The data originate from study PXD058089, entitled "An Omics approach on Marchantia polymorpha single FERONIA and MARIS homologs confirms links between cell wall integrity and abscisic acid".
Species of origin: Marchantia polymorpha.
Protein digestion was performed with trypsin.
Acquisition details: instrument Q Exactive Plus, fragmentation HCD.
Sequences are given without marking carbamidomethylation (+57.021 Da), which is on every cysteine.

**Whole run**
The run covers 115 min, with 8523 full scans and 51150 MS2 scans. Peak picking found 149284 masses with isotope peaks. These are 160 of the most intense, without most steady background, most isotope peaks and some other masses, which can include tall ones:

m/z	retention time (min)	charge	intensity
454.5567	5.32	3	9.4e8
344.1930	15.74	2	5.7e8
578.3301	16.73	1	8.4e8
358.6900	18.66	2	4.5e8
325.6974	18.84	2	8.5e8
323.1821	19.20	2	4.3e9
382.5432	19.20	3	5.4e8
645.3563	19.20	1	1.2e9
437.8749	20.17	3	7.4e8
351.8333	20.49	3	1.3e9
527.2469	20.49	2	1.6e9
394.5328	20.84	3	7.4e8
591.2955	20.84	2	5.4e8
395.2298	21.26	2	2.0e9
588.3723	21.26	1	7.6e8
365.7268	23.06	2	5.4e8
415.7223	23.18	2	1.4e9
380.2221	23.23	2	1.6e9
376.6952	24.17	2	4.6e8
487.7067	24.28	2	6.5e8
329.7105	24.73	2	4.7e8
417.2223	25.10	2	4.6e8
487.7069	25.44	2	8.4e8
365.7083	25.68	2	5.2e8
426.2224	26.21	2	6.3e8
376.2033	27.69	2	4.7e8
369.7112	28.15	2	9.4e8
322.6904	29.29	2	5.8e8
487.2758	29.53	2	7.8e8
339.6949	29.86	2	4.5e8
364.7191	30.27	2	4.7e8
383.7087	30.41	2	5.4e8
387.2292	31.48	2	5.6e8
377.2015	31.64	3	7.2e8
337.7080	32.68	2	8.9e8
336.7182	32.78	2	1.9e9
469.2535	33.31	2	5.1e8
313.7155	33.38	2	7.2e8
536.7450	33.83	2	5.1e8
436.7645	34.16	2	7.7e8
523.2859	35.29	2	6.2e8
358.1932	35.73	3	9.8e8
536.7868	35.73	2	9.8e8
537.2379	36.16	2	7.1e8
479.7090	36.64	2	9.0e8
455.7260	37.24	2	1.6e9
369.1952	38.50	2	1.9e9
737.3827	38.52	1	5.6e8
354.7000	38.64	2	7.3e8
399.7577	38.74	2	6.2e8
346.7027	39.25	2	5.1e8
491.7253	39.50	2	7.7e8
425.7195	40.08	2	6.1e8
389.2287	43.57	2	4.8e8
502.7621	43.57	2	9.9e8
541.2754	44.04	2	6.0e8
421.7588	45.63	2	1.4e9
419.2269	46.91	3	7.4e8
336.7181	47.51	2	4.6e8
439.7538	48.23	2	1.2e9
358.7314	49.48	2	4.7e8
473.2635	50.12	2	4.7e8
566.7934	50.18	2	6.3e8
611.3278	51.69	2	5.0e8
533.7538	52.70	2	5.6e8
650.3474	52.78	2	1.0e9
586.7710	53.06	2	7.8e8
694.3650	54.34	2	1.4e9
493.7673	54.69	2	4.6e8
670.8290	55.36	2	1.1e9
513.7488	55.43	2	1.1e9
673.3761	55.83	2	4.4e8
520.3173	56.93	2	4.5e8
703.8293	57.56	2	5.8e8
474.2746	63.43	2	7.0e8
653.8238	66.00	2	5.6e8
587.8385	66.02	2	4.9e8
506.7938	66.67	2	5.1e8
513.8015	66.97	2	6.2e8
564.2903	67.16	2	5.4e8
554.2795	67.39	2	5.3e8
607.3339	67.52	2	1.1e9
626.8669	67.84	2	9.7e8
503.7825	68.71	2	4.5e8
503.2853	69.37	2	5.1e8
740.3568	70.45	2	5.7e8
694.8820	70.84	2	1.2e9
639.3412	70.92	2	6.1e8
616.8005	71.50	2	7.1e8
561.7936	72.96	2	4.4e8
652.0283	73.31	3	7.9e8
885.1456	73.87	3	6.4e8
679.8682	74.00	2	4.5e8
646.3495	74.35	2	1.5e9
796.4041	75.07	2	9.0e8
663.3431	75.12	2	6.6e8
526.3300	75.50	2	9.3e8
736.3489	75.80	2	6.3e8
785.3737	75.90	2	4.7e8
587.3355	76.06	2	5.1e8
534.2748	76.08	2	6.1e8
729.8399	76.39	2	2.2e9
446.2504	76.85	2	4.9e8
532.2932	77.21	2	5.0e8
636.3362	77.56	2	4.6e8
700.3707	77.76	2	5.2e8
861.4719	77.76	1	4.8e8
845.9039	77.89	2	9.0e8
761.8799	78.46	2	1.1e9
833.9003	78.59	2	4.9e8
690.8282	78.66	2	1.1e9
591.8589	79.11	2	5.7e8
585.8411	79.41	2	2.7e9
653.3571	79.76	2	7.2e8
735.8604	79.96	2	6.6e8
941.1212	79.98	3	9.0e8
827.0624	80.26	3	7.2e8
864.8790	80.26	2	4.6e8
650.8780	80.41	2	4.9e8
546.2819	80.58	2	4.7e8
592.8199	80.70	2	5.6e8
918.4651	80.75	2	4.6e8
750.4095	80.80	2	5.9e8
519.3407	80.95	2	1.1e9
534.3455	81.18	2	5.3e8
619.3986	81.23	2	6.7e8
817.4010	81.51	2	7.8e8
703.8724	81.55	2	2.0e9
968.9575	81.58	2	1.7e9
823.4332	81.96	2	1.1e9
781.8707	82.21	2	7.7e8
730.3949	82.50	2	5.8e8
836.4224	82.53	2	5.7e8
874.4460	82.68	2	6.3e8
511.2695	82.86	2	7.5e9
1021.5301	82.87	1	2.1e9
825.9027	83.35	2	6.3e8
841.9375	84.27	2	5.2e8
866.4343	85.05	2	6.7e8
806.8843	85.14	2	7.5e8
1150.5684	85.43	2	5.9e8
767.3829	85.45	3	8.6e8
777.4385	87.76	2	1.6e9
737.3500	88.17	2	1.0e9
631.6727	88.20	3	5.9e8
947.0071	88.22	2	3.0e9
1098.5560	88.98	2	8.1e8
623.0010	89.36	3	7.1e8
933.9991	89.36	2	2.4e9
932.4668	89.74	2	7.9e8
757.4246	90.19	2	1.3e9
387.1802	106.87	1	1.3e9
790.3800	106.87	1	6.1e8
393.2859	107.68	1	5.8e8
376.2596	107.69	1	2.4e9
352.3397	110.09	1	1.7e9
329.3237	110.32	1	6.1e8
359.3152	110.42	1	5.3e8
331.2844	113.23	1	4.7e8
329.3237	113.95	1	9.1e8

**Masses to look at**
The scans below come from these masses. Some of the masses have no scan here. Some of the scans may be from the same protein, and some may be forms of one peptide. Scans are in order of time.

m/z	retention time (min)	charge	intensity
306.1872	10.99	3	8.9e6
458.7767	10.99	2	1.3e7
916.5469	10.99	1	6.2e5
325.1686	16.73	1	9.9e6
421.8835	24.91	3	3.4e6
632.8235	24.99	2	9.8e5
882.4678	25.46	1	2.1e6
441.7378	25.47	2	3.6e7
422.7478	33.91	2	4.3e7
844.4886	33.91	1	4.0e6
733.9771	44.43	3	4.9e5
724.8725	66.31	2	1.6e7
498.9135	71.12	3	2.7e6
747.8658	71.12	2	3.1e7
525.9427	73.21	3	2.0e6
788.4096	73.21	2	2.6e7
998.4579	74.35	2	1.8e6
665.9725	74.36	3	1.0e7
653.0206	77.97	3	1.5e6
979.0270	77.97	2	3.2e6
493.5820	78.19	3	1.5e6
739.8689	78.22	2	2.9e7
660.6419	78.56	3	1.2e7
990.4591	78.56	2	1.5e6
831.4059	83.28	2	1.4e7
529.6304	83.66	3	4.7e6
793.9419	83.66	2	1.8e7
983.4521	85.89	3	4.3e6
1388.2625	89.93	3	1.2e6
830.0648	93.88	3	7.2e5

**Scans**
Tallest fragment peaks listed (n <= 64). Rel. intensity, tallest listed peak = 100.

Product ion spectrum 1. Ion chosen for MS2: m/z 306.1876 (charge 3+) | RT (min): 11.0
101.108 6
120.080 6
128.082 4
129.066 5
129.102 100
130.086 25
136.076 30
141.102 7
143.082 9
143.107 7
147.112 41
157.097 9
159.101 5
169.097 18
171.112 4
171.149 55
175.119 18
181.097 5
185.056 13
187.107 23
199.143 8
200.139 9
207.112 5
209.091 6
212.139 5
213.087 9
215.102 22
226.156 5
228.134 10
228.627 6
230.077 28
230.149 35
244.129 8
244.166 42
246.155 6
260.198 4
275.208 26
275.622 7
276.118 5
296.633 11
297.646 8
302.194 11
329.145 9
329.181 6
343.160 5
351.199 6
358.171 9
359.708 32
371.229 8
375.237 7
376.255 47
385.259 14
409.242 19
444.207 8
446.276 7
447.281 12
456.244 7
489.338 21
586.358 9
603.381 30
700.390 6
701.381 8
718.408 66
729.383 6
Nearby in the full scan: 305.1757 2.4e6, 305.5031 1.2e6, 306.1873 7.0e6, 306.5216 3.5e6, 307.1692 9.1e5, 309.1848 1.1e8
Peak labels: y1-H2O = 129.102, y6 = 718.408, a2 = 171.149, y3 = 376.255, y1 = 147.112, int. TK = 230.149, y6^2+ = 359.708, y5 = 603.381, int. DN = 230.077, y2 = 275.208, y1-NH3 = 130.086, int. VD-CO = 187.107, int. VD = 215.102, y4 = 489.338, y7^2+ = 409.242, y5^2+ = 302.194, int. NI = 228.134, int. NI-CO = 200.139, int. VDN = 329.145, y5-NH3 = 586.358, b2 = 199.143, int. DNIT = 444.207, y6-NH3 = 701.381, y6-H2O = 700.390, Imm-K = 101.108, int. NIT = 329.181, int. TK-H2O = 212.139, int. DNI = 343.160
Peptide call: VVDNITKK
Probability: 99%

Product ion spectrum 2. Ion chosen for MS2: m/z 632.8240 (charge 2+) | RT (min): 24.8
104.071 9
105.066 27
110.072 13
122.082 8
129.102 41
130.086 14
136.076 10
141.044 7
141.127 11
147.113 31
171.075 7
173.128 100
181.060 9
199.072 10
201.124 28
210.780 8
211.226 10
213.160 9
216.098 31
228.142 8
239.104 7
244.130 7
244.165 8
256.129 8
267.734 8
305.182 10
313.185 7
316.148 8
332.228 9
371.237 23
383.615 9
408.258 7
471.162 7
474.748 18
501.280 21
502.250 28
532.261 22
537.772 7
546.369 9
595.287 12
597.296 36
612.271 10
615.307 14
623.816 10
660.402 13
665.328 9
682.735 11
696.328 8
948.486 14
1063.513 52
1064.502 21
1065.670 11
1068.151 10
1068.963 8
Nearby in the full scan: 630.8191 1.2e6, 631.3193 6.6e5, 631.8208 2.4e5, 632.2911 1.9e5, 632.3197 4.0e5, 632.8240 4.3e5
Peak labels: a2 = 173.128, y9 = 1063.513, y1-H2O = 129.102, y1 = 147.113, b2 = 201.124, y9^2+ = 532.261, y8^2+ = 474.748, y8 = 948.486, y1-NH3 = 130.086, y6 = 660.402, y3 = 332.228, b3 = 316.148
Peptide call: SIDCQNLTGKK with an M+1 precursor
Probability: 99%

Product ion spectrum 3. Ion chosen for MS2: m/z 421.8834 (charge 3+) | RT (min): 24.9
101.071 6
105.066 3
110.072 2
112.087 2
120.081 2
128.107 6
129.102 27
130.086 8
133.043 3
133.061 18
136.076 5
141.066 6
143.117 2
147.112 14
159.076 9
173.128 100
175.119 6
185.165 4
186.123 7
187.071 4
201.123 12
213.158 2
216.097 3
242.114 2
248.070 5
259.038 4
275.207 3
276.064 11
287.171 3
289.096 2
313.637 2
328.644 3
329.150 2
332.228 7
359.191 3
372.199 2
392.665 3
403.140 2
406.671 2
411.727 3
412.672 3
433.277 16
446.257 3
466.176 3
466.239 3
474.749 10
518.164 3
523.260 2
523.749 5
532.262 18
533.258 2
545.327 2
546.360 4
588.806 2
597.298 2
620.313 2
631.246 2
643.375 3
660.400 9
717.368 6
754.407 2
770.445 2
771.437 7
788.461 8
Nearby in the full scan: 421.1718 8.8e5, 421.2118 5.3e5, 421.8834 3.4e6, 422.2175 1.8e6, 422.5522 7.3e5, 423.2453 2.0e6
Peak labels: a2 = 173.128, y1-H2O = 129.102, y9^2+ = 532.262, y4 = 433.277, y1 = 147.112, b2 = 201.123, int. DC = 276.064, y8^2+ = 474.749, int. TG = 159.076, y6 = 660.400, y7 = 788.461, y1-NH3 = 130.086, y3 = 332.228, int. GK = 186.123, y7-NH3 = 771.437, Imm-Q = 101.071, int. TG-H2O = 141.066, int. DC-CO = 248.070, y9-NH3^2+ = 523.749, y5 = 546.360, int. DCQN = 518.164, y6-NH3 = 643.375, y2 = 275.207, Imm-C(cam) = 133.043, int. TGK = 287.171, y8-NH3^2+ = 466.239, int. CQ = 289.096, y7-H2O = 770.445, int. CQN = 403.140, y9-H2O^2+ = 523.260, y10^2+ = 588.806
Peptide call: SIDCQNLTGKK
Probability: 99%

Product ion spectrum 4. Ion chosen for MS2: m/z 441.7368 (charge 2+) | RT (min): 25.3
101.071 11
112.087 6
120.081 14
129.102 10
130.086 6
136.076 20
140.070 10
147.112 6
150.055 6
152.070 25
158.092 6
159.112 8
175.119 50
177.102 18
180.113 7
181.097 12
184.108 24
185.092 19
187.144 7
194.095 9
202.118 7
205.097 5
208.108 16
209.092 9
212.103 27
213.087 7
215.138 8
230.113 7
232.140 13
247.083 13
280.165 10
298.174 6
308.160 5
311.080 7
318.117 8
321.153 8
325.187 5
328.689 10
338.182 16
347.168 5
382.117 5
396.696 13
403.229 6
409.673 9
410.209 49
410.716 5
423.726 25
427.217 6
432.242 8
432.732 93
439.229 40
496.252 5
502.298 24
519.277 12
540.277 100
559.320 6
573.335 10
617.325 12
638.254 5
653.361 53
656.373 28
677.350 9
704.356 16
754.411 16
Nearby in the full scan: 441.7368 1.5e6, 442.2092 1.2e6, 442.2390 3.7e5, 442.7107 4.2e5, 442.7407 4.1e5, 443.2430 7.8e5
Peak labels: y4 = 540.277, precursor-H2O^2+ = 432.732, y5 = 653.361, y1 = 175.119, y3 = 439.229, b2-H2O = 212.103, Imm-Y = 136.076, y2 = 338.182, y6 = 754.411, a1 = 101.071, int. TI = 215.138, y2-NH3 = 321.153, int. TI-CO = 187.144, a2 = 202.118, b2 = 230.113, b2-NH3 = 213.087, y1-NH3 = 158.092, b4-NH3 = 427.217, Imm-R-NH3 = 112.087, b3-H2O = 325.187
Peptide call: QTITTYR
Probability: 99%

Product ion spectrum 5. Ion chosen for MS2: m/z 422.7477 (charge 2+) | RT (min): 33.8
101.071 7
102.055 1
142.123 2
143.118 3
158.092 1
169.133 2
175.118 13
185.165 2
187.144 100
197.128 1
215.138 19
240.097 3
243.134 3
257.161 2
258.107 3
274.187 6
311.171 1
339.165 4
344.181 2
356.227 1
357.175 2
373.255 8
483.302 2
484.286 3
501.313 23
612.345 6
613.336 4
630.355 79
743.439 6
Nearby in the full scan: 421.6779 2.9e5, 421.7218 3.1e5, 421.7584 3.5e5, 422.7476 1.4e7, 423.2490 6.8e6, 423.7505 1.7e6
Peak labels: a2 = 187.144, y5 = 630.355, y4 = 501.313, b2 = 215.138, y1 = 175.118, y3 = 373.255, Imm-Q = 101.071, y5-H2O = 612.345, y6 = 743.439, y2 = 274.187, int. EQV-H2O = 339.165, y4-NH3 = 484.286, int. EQ = 258.107, int. LE = 243.134, int. EQ-H2O = 240.097, y2-NH3 = 257.161, int. EQV = 357.175, y4-H2O = 483.302, b3 = 344.181, y3-NH3 = 356.227, Imm-E = 102.055, y1-NH3 = 158.092, b2-H2O = 197.128
Peptide call: TLEQVVR
Probability: 99%

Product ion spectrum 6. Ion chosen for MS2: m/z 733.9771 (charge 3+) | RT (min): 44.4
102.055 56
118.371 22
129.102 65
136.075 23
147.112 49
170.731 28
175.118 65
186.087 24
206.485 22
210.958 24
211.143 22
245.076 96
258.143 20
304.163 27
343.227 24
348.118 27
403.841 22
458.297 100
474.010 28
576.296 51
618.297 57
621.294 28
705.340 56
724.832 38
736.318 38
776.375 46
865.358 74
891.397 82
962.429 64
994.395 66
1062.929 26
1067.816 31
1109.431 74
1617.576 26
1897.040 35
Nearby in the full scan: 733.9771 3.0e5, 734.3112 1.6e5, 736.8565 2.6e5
Peak labels: int. DE = 245.076, y8 = 891.397, b9 = 1109.431, b7 = 865.358, b8 = 994.395, y1-H2O = 129.102, y9 = 962.429, Imm-E = 102.055, y6 = 705.340, y5 = 576.296, y1 = 147.112, y7 = 776.375, b6 = 736.318, b5 = 621.294, y2-H2O = 258.143
Peptide call: RTTFDDEEDEADAETAQEK
Probability: 99%

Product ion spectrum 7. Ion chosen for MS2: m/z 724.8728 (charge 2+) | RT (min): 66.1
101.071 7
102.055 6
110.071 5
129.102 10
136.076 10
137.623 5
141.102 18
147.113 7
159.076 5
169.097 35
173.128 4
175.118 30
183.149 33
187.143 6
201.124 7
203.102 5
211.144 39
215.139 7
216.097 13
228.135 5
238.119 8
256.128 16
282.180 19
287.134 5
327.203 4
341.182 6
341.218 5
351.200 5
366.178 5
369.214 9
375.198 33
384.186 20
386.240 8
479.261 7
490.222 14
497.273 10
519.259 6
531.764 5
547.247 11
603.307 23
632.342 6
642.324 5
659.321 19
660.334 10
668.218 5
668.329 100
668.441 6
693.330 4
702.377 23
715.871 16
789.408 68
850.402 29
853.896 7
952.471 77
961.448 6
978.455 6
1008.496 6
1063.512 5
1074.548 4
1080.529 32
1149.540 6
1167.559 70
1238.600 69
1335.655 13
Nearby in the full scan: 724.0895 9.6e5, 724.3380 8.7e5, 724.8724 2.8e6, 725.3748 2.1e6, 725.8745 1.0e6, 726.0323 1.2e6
Peak labels: y12^2+ = 668.329, y8 = 952.471, y10 = 1167.559, y11 = 1238.600, y7 = 789.408, b2 = 211.144, int. PA = 169.097, a2 = 183.149, y3 = 375.198, y9 = 1080.529, y1 = 175.118, y6 = 702.377, y5 = 603.307, int. PASQ = 384.186, b3 = 282.180, y12-H2O^2+ = 659.321, int. PA-CO = 141.102, int. PAS = 256.128, precursor-H2O^2+ = 715.871, y4 = 490.222, int. SQ = 216.097, y12 = 1335.655, int. PASQY = 547.247, b6 = 660.334, b5 = 497.273, Imm-Y = 136.076, b4 = 369.214, int. PAS-H2O = 238.119, b5-H2O = 479.261, Imm-Q = 101.071, Imm-E = 102.055, a6 = 632.342, a4 = 341.218, y9-H2O^2+ = 531.764, y9-NH3 = 1063.512, int. AS = 159.076, b6-H2O = 642.324, b4-H2O = 351.200, y2-NH3 = 287.134, b10 = 1074.548
Peptide call: LPASQYSVLDAER
Probability: 99%

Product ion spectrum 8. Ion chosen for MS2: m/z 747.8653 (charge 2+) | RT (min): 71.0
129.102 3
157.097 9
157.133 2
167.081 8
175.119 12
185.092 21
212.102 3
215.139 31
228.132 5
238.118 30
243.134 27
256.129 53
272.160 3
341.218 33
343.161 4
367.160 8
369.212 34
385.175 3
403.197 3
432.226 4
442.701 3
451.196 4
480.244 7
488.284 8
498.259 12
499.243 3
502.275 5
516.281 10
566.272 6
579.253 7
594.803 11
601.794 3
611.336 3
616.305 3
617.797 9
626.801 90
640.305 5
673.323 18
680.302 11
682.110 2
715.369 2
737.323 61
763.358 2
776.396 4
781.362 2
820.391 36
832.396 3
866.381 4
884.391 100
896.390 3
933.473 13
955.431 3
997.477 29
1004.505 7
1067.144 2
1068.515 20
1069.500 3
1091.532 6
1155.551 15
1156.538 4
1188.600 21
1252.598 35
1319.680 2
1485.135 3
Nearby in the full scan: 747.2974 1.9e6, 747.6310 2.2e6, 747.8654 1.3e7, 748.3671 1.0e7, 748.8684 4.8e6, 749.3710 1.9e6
Peak labels: y7 = 884.391, y11^2+ = 626.801, y6 = 737.323, int. PSA = 256.129, y7-CH4SO = 820.391, y11 = 1252.598, int. PSAI = 369.212, a2 = 215.139, int. PSA-H2O = 238.118, y8 = 997.477, b2 = 243.134, y11-CH4SO = 1188.600, int. PS = 185.092, y9 = 1068.515, y6-CH4SO = 673.323, y10 = 1155.551, y8-CH4SO = 933.473, b5 = 498.259, y1 = 175.119, y11-CH4SO^2+ = 594.803, y5 = 680.302, int. PSAIF = 516.281, y11-H2O^2+ = 617.797, int. PS-CO = 157.097, int. PS-H2O = 167.081, y4 = 579.253, b5-H2O = 480.244, y7-H2O = 866.381, y3 = 451.196, b6 = 611.336, y7^2+ = 442.701, int. SAI = 272.160, y8^2+ = 499.243, y5-CH4SO = 616.305
Peptide call: IEPSAIFGTQM[+15.9949]ER
Probability: 99%

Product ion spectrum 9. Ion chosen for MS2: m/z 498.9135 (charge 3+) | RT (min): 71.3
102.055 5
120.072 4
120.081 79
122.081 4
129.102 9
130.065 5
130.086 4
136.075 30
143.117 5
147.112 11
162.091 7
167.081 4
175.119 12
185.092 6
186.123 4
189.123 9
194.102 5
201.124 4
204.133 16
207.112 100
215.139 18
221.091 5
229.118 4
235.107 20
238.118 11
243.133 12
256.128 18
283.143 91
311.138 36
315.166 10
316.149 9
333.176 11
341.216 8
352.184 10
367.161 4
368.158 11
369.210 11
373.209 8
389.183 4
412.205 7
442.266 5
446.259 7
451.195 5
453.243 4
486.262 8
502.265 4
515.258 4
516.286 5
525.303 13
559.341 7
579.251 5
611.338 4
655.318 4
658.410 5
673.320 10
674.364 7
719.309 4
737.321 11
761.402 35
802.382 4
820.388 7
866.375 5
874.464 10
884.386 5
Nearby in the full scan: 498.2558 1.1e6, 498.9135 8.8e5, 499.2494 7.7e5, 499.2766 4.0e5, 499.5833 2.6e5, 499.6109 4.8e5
The same neutral mass as scan 8, at another charge and at about the same time. The peaks in common include that scan's b2, b6, y1, y3, y4, y6 and y7.
Peak labels: Imm-F = 120.081, a2 = 215.139, b2 = 243.133, y1 = 175.119, y6 = 737.321, y6-CH4SO = 673.320, y7-CH4SO = 820.388, y7-H2O = 866.375, y3 = 451.195, y4 = 579.251, Imm-E = 102.055, y7 = 884.386, y6-H2O = 719.309, y4-CH4SO = 515.258, b6 = 611.338
Peptide call: IEPSAIFGTQM[+15.9949]ER
Probability: 99%
Likely interfering peptide: SFSDLIEGK, charge 2, m/z 498.26; its peaks: y1 = 147.112, y2 = 204.133, b2 = 235.107, y3 = 333.176, y4 = 446.259, y5 = 559.341, y6 = 674.364, y7 = 761.402

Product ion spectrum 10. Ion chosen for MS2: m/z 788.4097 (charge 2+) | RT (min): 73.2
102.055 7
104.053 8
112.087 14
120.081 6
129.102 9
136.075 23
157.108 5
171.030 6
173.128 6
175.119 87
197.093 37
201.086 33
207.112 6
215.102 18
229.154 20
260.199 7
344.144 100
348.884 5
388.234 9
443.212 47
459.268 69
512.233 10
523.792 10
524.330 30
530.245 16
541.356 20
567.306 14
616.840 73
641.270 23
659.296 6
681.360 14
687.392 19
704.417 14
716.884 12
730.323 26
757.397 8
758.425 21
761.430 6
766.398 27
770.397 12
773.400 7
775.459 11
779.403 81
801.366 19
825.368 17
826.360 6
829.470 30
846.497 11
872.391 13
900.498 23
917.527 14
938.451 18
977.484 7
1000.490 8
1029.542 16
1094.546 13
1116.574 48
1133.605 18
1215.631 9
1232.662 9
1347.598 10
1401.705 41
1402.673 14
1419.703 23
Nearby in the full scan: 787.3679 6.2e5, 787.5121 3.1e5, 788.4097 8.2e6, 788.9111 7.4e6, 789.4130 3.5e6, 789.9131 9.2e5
Peak labels: b3 = 344.144, y1 = 175.119, precursor-H2O^2+ = 779.403, y11^2+ = 616.840, y8^2+ = 459.268, y10-NH3 = 1116.574, b4 = 443.212, b13 = 1401.705, b2-H2O = 197.093, int. AE = 201.086, y7-NH3 = 829.470, y4-NH3 = 524.330, b7 = 730.323, y8-NH3 = 900.498, b6-H2O = 641.270, Imm-Y = 136.075, y6-NH3 = 758.425, y4 = 541.356, b8 = 801.366, y5-NH3 = 687.392, b2 = 215.102, y10 = 1133.605, y9-NH3 = 1029.542, b5 = 530.245, y8 = 917.527, y5 = 704.417, y10^2+ = 567.306, Imm-R-NH3 = 112.087, y12^2+ = 681.360, b9 = 872.391, y13^2+ = 716.884, y7 = 846.497, y6 = 775.459, b5-H2O = 512.233, y9^2+ = 523.792, y11 = 1232.662, y11-NH3 = 1215.631, Imm-E = 102.055, b6 = 659.296, y1-H2O = 157.108
Peptide call: [+42.0106]-TAEVSEAAAYPLRR
Probability: 99%

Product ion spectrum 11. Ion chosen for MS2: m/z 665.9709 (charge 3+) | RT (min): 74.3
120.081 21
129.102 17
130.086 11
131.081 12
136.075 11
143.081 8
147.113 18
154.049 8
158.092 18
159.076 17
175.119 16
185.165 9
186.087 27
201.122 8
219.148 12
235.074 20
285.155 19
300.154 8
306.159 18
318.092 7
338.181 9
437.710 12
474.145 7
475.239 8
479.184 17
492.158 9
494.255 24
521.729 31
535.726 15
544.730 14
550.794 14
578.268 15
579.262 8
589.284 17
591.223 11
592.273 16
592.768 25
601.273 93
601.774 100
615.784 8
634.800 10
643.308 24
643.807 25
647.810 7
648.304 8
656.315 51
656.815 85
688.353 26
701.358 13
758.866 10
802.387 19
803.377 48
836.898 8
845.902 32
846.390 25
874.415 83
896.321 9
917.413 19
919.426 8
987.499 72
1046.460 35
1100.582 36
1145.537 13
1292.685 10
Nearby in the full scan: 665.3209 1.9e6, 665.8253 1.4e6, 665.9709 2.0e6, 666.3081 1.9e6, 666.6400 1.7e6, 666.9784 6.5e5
Peak labels: y7 = 874.415, y8 = 987.499, y6 = 803.377, y9 = 1100.582, y15^2+ = 845.902, y5 = 688.353, y8^2+ = 494.255, y14^2+ = 802.387, y1-NH3 = 158.092, y4 = 589.284, b2 = 159.076, y1 = 175.119, y9^2+ = 550.794, y12^2+ = 701.358, a2 = 131.081, y7^2+ = 437.710, Imm-Y = 136.075, y13^2+ = 758.866, b9 = 896.321, y2 = 338.181, int. LAD = 300.154, y3 = 475.239, y15-H2O^2+ = 836.898, y16^2+ = 919.426, int. DSD = 318.092
Peptide call: ASM[+15.9949]SSDSDVILADVNHYR
Probability: 90%

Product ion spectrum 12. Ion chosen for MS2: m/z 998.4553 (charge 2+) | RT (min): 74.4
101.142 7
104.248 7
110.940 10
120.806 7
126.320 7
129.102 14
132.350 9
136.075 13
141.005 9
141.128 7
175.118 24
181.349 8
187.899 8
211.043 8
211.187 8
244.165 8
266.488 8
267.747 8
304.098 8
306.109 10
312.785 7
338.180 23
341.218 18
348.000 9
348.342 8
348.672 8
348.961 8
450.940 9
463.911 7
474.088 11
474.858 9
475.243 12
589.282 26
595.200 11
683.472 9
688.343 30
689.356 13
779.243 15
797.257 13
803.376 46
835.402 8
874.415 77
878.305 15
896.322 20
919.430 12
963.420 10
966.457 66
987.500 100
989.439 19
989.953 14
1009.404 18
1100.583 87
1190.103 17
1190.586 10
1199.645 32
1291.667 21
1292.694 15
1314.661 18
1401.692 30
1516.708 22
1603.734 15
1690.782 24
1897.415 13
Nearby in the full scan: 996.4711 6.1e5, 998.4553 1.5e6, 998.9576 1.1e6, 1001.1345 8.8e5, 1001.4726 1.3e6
Same neutral mass as scan 11, in a different charge state and at about the same time. The peaks in common include scan 11's y3, y4, y5, y6, y7, y8, y9 and y16^2+.
Peak labels: y8 = 987.500, y9 = 1100.583, y7 = 874.415, precursor-CH4SO^2+ = 966.457, y6 = 803.376, y10 = 1199.645, y5 = 688.343, y12 = 1401.692, y4 = 589.282, y1 = 175.118, y15 = 1690.782, y2 = 338.180, y13 = 1516.708, b9 = 896.322, precursor-H2O^2+ = 989.439, y11 = 1314.661, b10 = 1009.404, b9-H2O = 878.305, y14 = 1603.734, b8-H2O = 779.243, precursor-NH3^2+ = 989.953, b8 = 797.257, Imm-Y = 136.075, y16^2+ = 919.430, y3 = 475.243, b6 = 595.200, b3 = 306.109
Peptide call: ASM[+15.9949]SSDSDVILADVNHYR
Probability: 99%

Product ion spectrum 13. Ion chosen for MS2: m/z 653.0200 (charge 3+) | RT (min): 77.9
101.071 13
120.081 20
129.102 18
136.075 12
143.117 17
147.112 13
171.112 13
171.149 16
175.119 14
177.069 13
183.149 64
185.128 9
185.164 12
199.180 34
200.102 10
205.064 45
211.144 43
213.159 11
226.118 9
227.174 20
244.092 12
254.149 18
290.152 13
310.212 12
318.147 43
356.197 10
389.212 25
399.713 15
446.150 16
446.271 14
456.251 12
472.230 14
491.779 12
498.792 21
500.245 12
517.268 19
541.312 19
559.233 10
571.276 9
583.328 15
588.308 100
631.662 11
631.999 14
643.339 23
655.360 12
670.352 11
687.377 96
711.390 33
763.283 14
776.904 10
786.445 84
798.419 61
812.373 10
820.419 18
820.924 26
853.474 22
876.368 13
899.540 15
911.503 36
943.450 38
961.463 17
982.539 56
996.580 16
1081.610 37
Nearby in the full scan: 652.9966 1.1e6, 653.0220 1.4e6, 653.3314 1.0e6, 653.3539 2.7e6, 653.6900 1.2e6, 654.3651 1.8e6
Peak labels: y5 = 588.308, y6 = 687.377, y7 = 786.445, b9-H2O = 943.450, a2 = 199.180, y3 = 389.212, y9^2+ = 498.792, b2 = 227.174, y4 = 517.268, y1-H2O = 129.102, b9 = 961.463, y9 = 996.580, Imm-Q = 101.071, y1 = 147.112, int. PIV = 310.212, y4-NH3 = 500.245, b6-H2O = 670.352, y5-NH3 = 571.276
Peptide call: LLSCTLEGSPIVVAQNQK
Probability: 99%

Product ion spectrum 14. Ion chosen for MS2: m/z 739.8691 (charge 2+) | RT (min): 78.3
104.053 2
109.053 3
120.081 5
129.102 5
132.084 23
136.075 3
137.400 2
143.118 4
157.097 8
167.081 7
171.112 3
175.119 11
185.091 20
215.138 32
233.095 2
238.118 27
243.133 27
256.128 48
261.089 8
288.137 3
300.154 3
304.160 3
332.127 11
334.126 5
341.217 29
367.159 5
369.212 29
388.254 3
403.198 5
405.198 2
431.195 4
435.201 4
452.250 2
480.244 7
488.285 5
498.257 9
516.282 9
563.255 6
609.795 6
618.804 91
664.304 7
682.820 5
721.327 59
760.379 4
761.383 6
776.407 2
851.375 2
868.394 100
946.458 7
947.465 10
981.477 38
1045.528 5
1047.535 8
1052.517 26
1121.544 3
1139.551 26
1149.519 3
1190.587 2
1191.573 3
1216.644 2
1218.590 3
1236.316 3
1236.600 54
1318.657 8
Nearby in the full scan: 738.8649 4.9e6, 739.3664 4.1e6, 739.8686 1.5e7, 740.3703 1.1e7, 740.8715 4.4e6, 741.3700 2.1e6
Against scan 8, this peptide measures about 15.99 Da lighter. Shared peaks include scan 8's b2, b5 and y1. Moved by the same mass: that scan's y3 to 435.201, y4 to 563.255, y5 to 664.304, y6 to 721.327, y7 to 868.394.
Peak labels: y7 = 868.394, y11^2+ = 618.804, y6 = 721.327, y11 = 1236.600, int. PSA = 256.128, y8 = 981.477, a2 = 215.138, int. PSAI = 369.212, b2 = 243.133, int. PSA-H2O = 238.118, y10 = 1139.551, y9 = 1052.517, int. PS = 185.091, y1 = 175.119, b5 = 498.257, int. PSAIF = 516.282, int. PS-CO = 157.097, int. PS-H2O = 167.081, b5-H2O = 480.244, y5 = 664.304, y4 = 563.255, y11-H2O^2+ = 609.795, Imm-F = 120.081, y3 = 435.201, y11-H2O = 1218.590, y2 = 304.160, y10-H2O = 1121.544, Imm-M = 104.053, y7-NH3 = 851.375
Peptide call: IEPSAIFGTQMER
Probability: 99%
Likely interfering peptide: MEAVVWGGEELGAK, charge 2, m/z 738.36; its peaks: b2 = 261.089, b3 = 332.127, y4 = 388.254, b4 = 431.195, y8 = 760.379, y9 = 946.458, y10 = 1045.528

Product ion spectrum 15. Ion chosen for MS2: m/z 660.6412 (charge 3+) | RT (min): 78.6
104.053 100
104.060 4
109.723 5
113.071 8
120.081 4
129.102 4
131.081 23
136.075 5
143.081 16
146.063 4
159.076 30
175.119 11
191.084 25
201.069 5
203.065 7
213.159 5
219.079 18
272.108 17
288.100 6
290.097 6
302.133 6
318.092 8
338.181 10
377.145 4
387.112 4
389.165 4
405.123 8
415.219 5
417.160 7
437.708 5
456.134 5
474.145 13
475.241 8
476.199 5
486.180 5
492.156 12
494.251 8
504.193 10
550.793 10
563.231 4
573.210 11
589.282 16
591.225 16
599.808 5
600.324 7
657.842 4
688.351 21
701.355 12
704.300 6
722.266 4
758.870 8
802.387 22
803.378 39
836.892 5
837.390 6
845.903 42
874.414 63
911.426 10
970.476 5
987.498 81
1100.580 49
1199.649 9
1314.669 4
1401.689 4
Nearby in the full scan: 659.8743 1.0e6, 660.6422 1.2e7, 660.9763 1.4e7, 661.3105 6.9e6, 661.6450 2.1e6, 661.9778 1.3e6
Compared with scan 11, the neutral mass is about 15.99 Da lighter. Shared peaks include scan 11's y8, y8^2+, y9, y9^2+, y12^2+, y13^2+, y14^2+ and y15^2+. Shifted by that mass, divided by the ion's charge: that scan's y16^2+ to 911.426.
Peak labels: Imm-M = 104.053, y8 = 987.498, y7 = 874.414, y9 = 1100.580, y15^2+ = 845.903, y6 = 803.378, b2 = 159.076, int. SM-CO = 191.084, a2 = 131.081, y14^2+ = 802.387, y5 = 688.351, int. SM = 219.079, b3-H2O = 272.108, y4 = 589.282, y12^2+ = 701.355, y1 = 175.119, y2 = 338.181, y9^2+ = 550.793, y16^2+ = 911.426, y10 = 1199.649, y8^2+ = 494.251, y3 = 475.241, int. SDSD = 405.123, y13^2+ = 758.870, int. DSD = 318.092, int. SD = 203.065, int. DSDV = 417.160, y10^2+ = 600.324, int. SDV = 302.133, y15-NH3^2+ = 837.390, int. SSD = 290.097, Imm-Y = 136.075, int. VI = 213.159, y7^2+ = 437.708, y8-NH3 = 970.476, int. SDVI = 415.219, y15-H2O^2+ = 836.892, int. SM-H2O = 201.069, y11^2+ = 657.842, y11 = 1314.669, b4 = 377.145
Peptide call: ASMSSDSDVILADVNHYR
Probability: 99%

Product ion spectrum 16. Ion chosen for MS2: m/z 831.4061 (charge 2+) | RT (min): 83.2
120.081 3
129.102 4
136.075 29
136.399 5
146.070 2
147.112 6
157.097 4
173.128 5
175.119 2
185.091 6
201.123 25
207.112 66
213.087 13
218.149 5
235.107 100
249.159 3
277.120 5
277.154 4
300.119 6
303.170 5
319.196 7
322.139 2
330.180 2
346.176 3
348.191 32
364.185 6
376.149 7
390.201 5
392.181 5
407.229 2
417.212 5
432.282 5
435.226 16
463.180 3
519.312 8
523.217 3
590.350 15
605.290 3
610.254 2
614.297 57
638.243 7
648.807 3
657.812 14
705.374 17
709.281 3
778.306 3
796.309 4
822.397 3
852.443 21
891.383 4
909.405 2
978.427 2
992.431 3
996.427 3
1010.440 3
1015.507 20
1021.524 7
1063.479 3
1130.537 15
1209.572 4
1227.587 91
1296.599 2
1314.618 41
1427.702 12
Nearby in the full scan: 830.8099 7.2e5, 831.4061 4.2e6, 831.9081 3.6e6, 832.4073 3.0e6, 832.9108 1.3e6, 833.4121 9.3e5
Peak labels: b2 = 235.107, y11 = 1227.587, a2 = 207.112, y11^2+ = 614.297, y12 = 1314.618, b3 = 348.191, Imm-Y = 136.075, y2-NH3 = 201.123, y8 = 852.443, y9 = 1015.507, y7 = 705.374, b4 = 435.226, y10 = 1130.537, y6 = 590.350, y12^2+ = 657.812, int. PD = 213.087, y13 = 1427.702, y5 = 519.312, y3 = 319.196, int. PDY = 376.149, int. PDYFD = 638.243, int. YLS = 364.185, int. SP = 185.091, y1 = 147.112, int. SPD = 300.119, b4-H2O = 417.212, y2 = 218.149, y4 = 432.282, y11-H2O = 1209.572, int. SP-CO = 157.097, y1-H2O = 129.102, int. YL = 277.154, y11-H2O^2+ = 605.290, precursor-H2O^2+ = 822.397, Imm-F = 120.081, int. SPDY = 463.180, int. YL-CO = 249.159, int. PDYFDA = 709.281, int. PDYF = 523.217, int. YLS-H2O = 346.176, y12-H2O^2+ = 648.807, a4 = 407.229, y12-H2O = 1296.599, b3-H2O = 330.180
Peptide call: AYLSPDYFDASLTAK
Probability: 99%

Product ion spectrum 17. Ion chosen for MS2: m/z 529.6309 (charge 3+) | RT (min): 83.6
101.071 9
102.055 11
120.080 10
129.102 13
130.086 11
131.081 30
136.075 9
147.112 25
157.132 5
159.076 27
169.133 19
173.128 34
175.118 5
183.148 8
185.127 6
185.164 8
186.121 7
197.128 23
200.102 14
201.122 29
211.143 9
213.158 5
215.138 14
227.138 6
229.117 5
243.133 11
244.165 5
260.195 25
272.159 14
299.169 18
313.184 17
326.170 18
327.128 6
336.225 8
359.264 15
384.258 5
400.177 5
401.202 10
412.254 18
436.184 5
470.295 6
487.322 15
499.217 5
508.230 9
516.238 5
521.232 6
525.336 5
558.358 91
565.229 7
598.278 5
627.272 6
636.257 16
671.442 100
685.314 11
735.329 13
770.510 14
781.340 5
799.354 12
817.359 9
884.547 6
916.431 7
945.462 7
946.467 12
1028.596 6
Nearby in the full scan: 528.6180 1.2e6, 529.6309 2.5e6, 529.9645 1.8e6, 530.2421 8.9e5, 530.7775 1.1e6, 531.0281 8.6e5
Peak labels: y6 = 671.442, y5 = 558.358, a2 = 131.081, b2 = 159.076, y2 = 260.195, y1 = 147.112, int. AQV = 299.169, int. VLAQ = 412.254, int. LAQ = 313.184, y4 = 487.322, y3 = 359.264, y7 = 770.510, int. AQ = 200.102, int. IE-CO = 215.138, b3 = 272.159, y1-H2O = 129.102, b9-H2O = 799.354, b8-H2O = 685.314, Imm-E = 102.055, int. IE = 243.133, y1-NH3 = 130.086, b4 = 401.202, Imm-Q = 101.071, b9 = 817.359, y6^2+ = 336.225, int. VL-CO = 185.164, b10 = 916.431, y8 = 884.547, y4-NH3 = 470.295, int. AI = 185.127, y10 = 1028.596, b7-H2O = 598.278, int. AI-CO = 157.132, int. VL = 213.158, y4^2+ = 244.165
Peptide call: SAIEGTGSNVLAQVLK
Probability: 99%

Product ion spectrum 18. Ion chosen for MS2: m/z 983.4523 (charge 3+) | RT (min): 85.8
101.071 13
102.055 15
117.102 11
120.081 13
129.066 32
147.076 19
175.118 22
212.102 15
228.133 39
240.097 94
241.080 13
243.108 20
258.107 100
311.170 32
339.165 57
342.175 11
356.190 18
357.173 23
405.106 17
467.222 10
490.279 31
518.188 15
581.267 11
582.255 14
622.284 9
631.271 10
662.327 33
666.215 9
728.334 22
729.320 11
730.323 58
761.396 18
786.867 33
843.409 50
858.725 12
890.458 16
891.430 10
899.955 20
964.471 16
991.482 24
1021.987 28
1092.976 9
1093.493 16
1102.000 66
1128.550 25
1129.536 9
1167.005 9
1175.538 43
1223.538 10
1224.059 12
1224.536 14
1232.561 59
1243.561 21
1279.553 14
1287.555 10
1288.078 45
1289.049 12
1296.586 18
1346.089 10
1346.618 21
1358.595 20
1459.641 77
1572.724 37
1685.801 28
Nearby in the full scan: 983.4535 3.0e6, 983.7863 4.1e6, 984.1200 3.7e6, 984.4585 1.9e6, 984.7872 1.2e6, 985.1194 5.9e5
Peak labels: b2 = 258.107, b2-H2O = 240.097, y13 = 1459.641, y19^2+ = 1102.000, y21^2+ = 1232.561, y13^2+ = 730.323, b3-H2O = 339.165, y15^2+ = 843.409, y22-NH3^2+ = 1288.078, y20^2+ = 1175.538, int. QV = 228.133, y14 = 1572.724, y14^2+ = 786.867, y6 = 662.327, y4 = 490.279, y15 = 1685.801, y18^2+ = 1021.987, y10 = 1128.550, y9 = 991.482, b3 = 357.173, b6-H2O = 728.334, y1 = 175.118, y11 = 1243.561, y12 = 1358.595, int. QN = 243.108, y16^2+ = 899.955, y22^2+ = 1296.586, int. QVQ = 356.190, y7 = 761.396, int. CDE = 405.106, y17^2+ = 964.471, y19-NH3^2+ = 1093.493, int. CDEI = 518.188, a1 = 102.055, b5-NH3 = 582.255, Imm-Q = 101.071, b2-NH3 = 241.080, Imm-F = 120.081, b6-NH3 = 729.320, b5-H2O = 581.267, int. VQN = 342.175, b4-H2O = 467.222, y16-NH3^2+ = 891.430, y21-H2O^2+ = 1223.538, y11^2+ = 622.284
Peptide call: EQVQNFCDEILITDDHTEVGDMIAR
Probability: 99%

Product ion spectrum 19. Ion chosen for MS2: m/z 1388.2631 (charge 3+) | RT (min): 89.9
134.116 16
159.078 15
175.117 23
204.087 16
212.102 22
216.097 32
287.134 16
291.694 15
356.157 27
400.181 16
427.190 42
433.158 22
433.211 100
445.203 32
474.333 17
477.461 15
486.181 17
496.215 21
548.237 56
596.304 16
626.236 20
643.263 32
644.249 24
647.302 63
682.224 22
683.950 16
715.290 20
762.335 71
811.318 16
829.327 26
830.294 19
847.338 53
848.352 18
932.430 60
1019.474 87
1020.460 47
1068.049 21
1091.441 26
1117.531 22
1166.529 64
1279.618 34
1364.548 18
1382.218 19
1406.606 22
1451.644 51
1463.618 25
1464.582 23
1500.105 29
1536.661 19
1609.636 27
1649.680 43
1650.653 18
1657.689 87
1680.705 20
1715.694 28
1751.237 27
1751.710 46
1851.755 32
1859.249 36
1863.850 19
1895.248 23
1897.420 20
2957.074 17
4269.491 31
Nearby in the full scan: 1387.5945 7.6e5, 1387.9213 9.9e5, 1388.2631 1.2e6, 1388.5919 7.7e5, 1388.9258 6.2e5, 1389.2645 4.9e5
Peak labels: none
Peptide call: unidentified

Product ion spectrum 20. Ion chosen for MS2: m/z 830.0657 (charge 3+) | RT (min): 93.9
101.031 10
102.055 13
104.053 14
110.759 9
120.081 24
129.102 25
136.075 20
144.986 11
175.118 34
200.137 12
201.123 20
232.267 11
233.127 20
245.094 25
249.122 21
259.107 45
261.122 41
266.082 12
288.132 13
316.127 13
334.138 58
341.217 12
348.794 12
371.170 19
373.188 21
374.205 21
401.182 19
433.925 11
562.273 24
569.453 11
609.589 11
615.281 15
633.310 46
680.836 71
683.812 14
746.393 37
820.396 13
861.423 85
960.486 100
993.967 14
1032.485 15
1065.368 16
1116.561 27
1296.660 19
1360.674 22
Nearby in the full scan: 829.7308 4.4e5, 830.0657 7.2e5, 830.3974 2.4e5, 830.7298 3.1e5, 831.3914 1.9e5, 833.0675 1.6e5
Peak labels: y8 = 960.486, y7 = 861.423, y12^2+ = 680.836, b3 = 334.138, y5 = 633.310, b2-H2O = 259.107, int. PY = 261.122, y6 = 746.393, y1 = 175.118, int. PM[+15.9949] = 245.094, Imm-F = 120.081, y4 = 562.273, y12 = 1360.674, a2 = 249.122, int. PYI = 374.205, int. IS = 201.123, int. PY-CO = 233.127, Imm-Y = 136.075, y12-CH4SO = 1296.660, int. PM[+15.9949]GV = 401.182, int. PM[+15.9949]GVVD = 615.281, Imm-M = 104.053, a1 = 102.055, b3-H2O = 316.127
Peptide call: EFGMPYISTTPM[+15.9949]GVVDIANCIR with an M+1 precursor
Probability: 90%

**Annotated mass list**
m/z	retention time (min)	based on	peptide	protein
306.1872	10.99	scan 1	VVDNITKK	chlB
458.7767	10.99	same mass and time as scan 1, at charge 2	VVDNITKK	chlB
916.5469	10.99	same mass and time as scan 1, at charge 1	VVDNITKK	chlB
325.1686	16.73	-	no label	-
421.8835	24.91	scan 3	SIDCQNLTGKK	chlB
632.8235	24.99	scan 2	SIDCQNLTGKK with an M+1 precursor	chlB
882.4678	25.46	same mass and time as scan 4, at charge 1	QTITTYR	Phosphoglycerate mutase-like protein (A0AAF6BY64)
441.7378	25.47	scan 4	QTITTYR	Phosphoglycerate mutase-like protein (A0AAF6BY64)
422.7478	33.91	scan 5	TLEQVVR	chlB
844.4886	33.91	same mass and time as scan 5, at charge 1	TLEQVVR	chlB
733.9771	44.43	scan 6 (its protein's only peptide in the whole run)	RTTFDDEEDEADAETAQEK	Uncharacterized protein (A0A176WRR8) (rests on one peptide)
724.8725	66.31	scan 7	LPASQYSVLDAER	Uncharacterized protein (A0A176WNT8)
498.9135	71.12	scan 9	IEPSAIFGTQM[+15.9949]ER	chlB
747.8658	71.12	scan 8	IEPSAIFGTQM[+15.9949]ER	chlB
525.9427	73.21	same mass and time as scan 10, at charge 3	[+42.0106]-TAEVSEAAAYPLRR	Phosphoglycerate mutase-like protein (A0AAF6BY64)
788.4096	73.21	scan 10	[+42.0106]-TAEVSEAAAYPLRR	Phosphoglycerate mutase-like protein (A0AAF6BY64)
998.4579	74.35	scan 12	ASM[+15.9949]SSDSDVILADVNHYR	chlB
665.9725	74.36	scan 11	ASM[+15.9949]SSDSDVILADVNHYR	chlB
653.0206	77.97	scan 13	LLSCTLEGSPIVVAQNQK	Uncharacterized protein (A0A176WNT8)
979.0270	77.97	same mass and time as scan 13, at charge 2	LLSCTLEGSPIVVAQNQK	Uncharacterized protein (A0A176WNT8)
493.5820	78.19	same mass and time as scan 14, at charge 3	IEPSAIFGTQMER	chlB
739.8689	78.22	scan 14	IEPSAIFGTQMER	chlB
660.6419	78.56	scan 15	ASMSSDSDVILADVNHYR	chlB
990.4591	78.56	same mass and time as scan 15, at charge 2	ASMSSDSDVILADVNHYR	chlB
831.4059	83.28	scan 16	AYLSPDYFDASLTAK	Phosphoglycerate mutase-like protein (A0AAF6BY64)
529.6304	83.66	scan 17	SAIEGTGSNVLAQVLK	Uncharacterized protein (A0A176WNT8)
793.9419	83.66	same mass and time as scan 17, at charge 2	SAIEGTGSNVLAQVLK	Uncharacterized protein (A0A176WNT8)
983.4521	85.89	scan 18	EQVQNFCDEILITDDHTEVGDMIAR	chlB
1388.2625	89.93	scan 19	no label	-
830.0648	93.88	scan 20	EFGMPYISTTPM[+15.9949]GVVDIANCIR with an M+1 precursor	a variant or close relative of chlB

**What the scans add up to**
- Scans 1, 2, 3, 5, 8, 9, 11, 12, 14, 15, 18 and 20: 7 peptides of Light-independent protochlorophyllide reductase subunit B (chlB, P26238) or of its close relatives.
- Scans 4, 10 and 16: 3 peptides of Phosphoglycerate mutase-like protein (Mp_7g10690, A0AAF6BY64). These scans cover residues 73-86, 110-124 and 219-225 of its 350 residues.
- Scans 7, 13 and 17: 3 peptides of Uncharacterized protein (AXG93_2953s1130, A0A176WNT8). These scans cover residues 87-99, 141-158 and 203-218 of its 250 residues.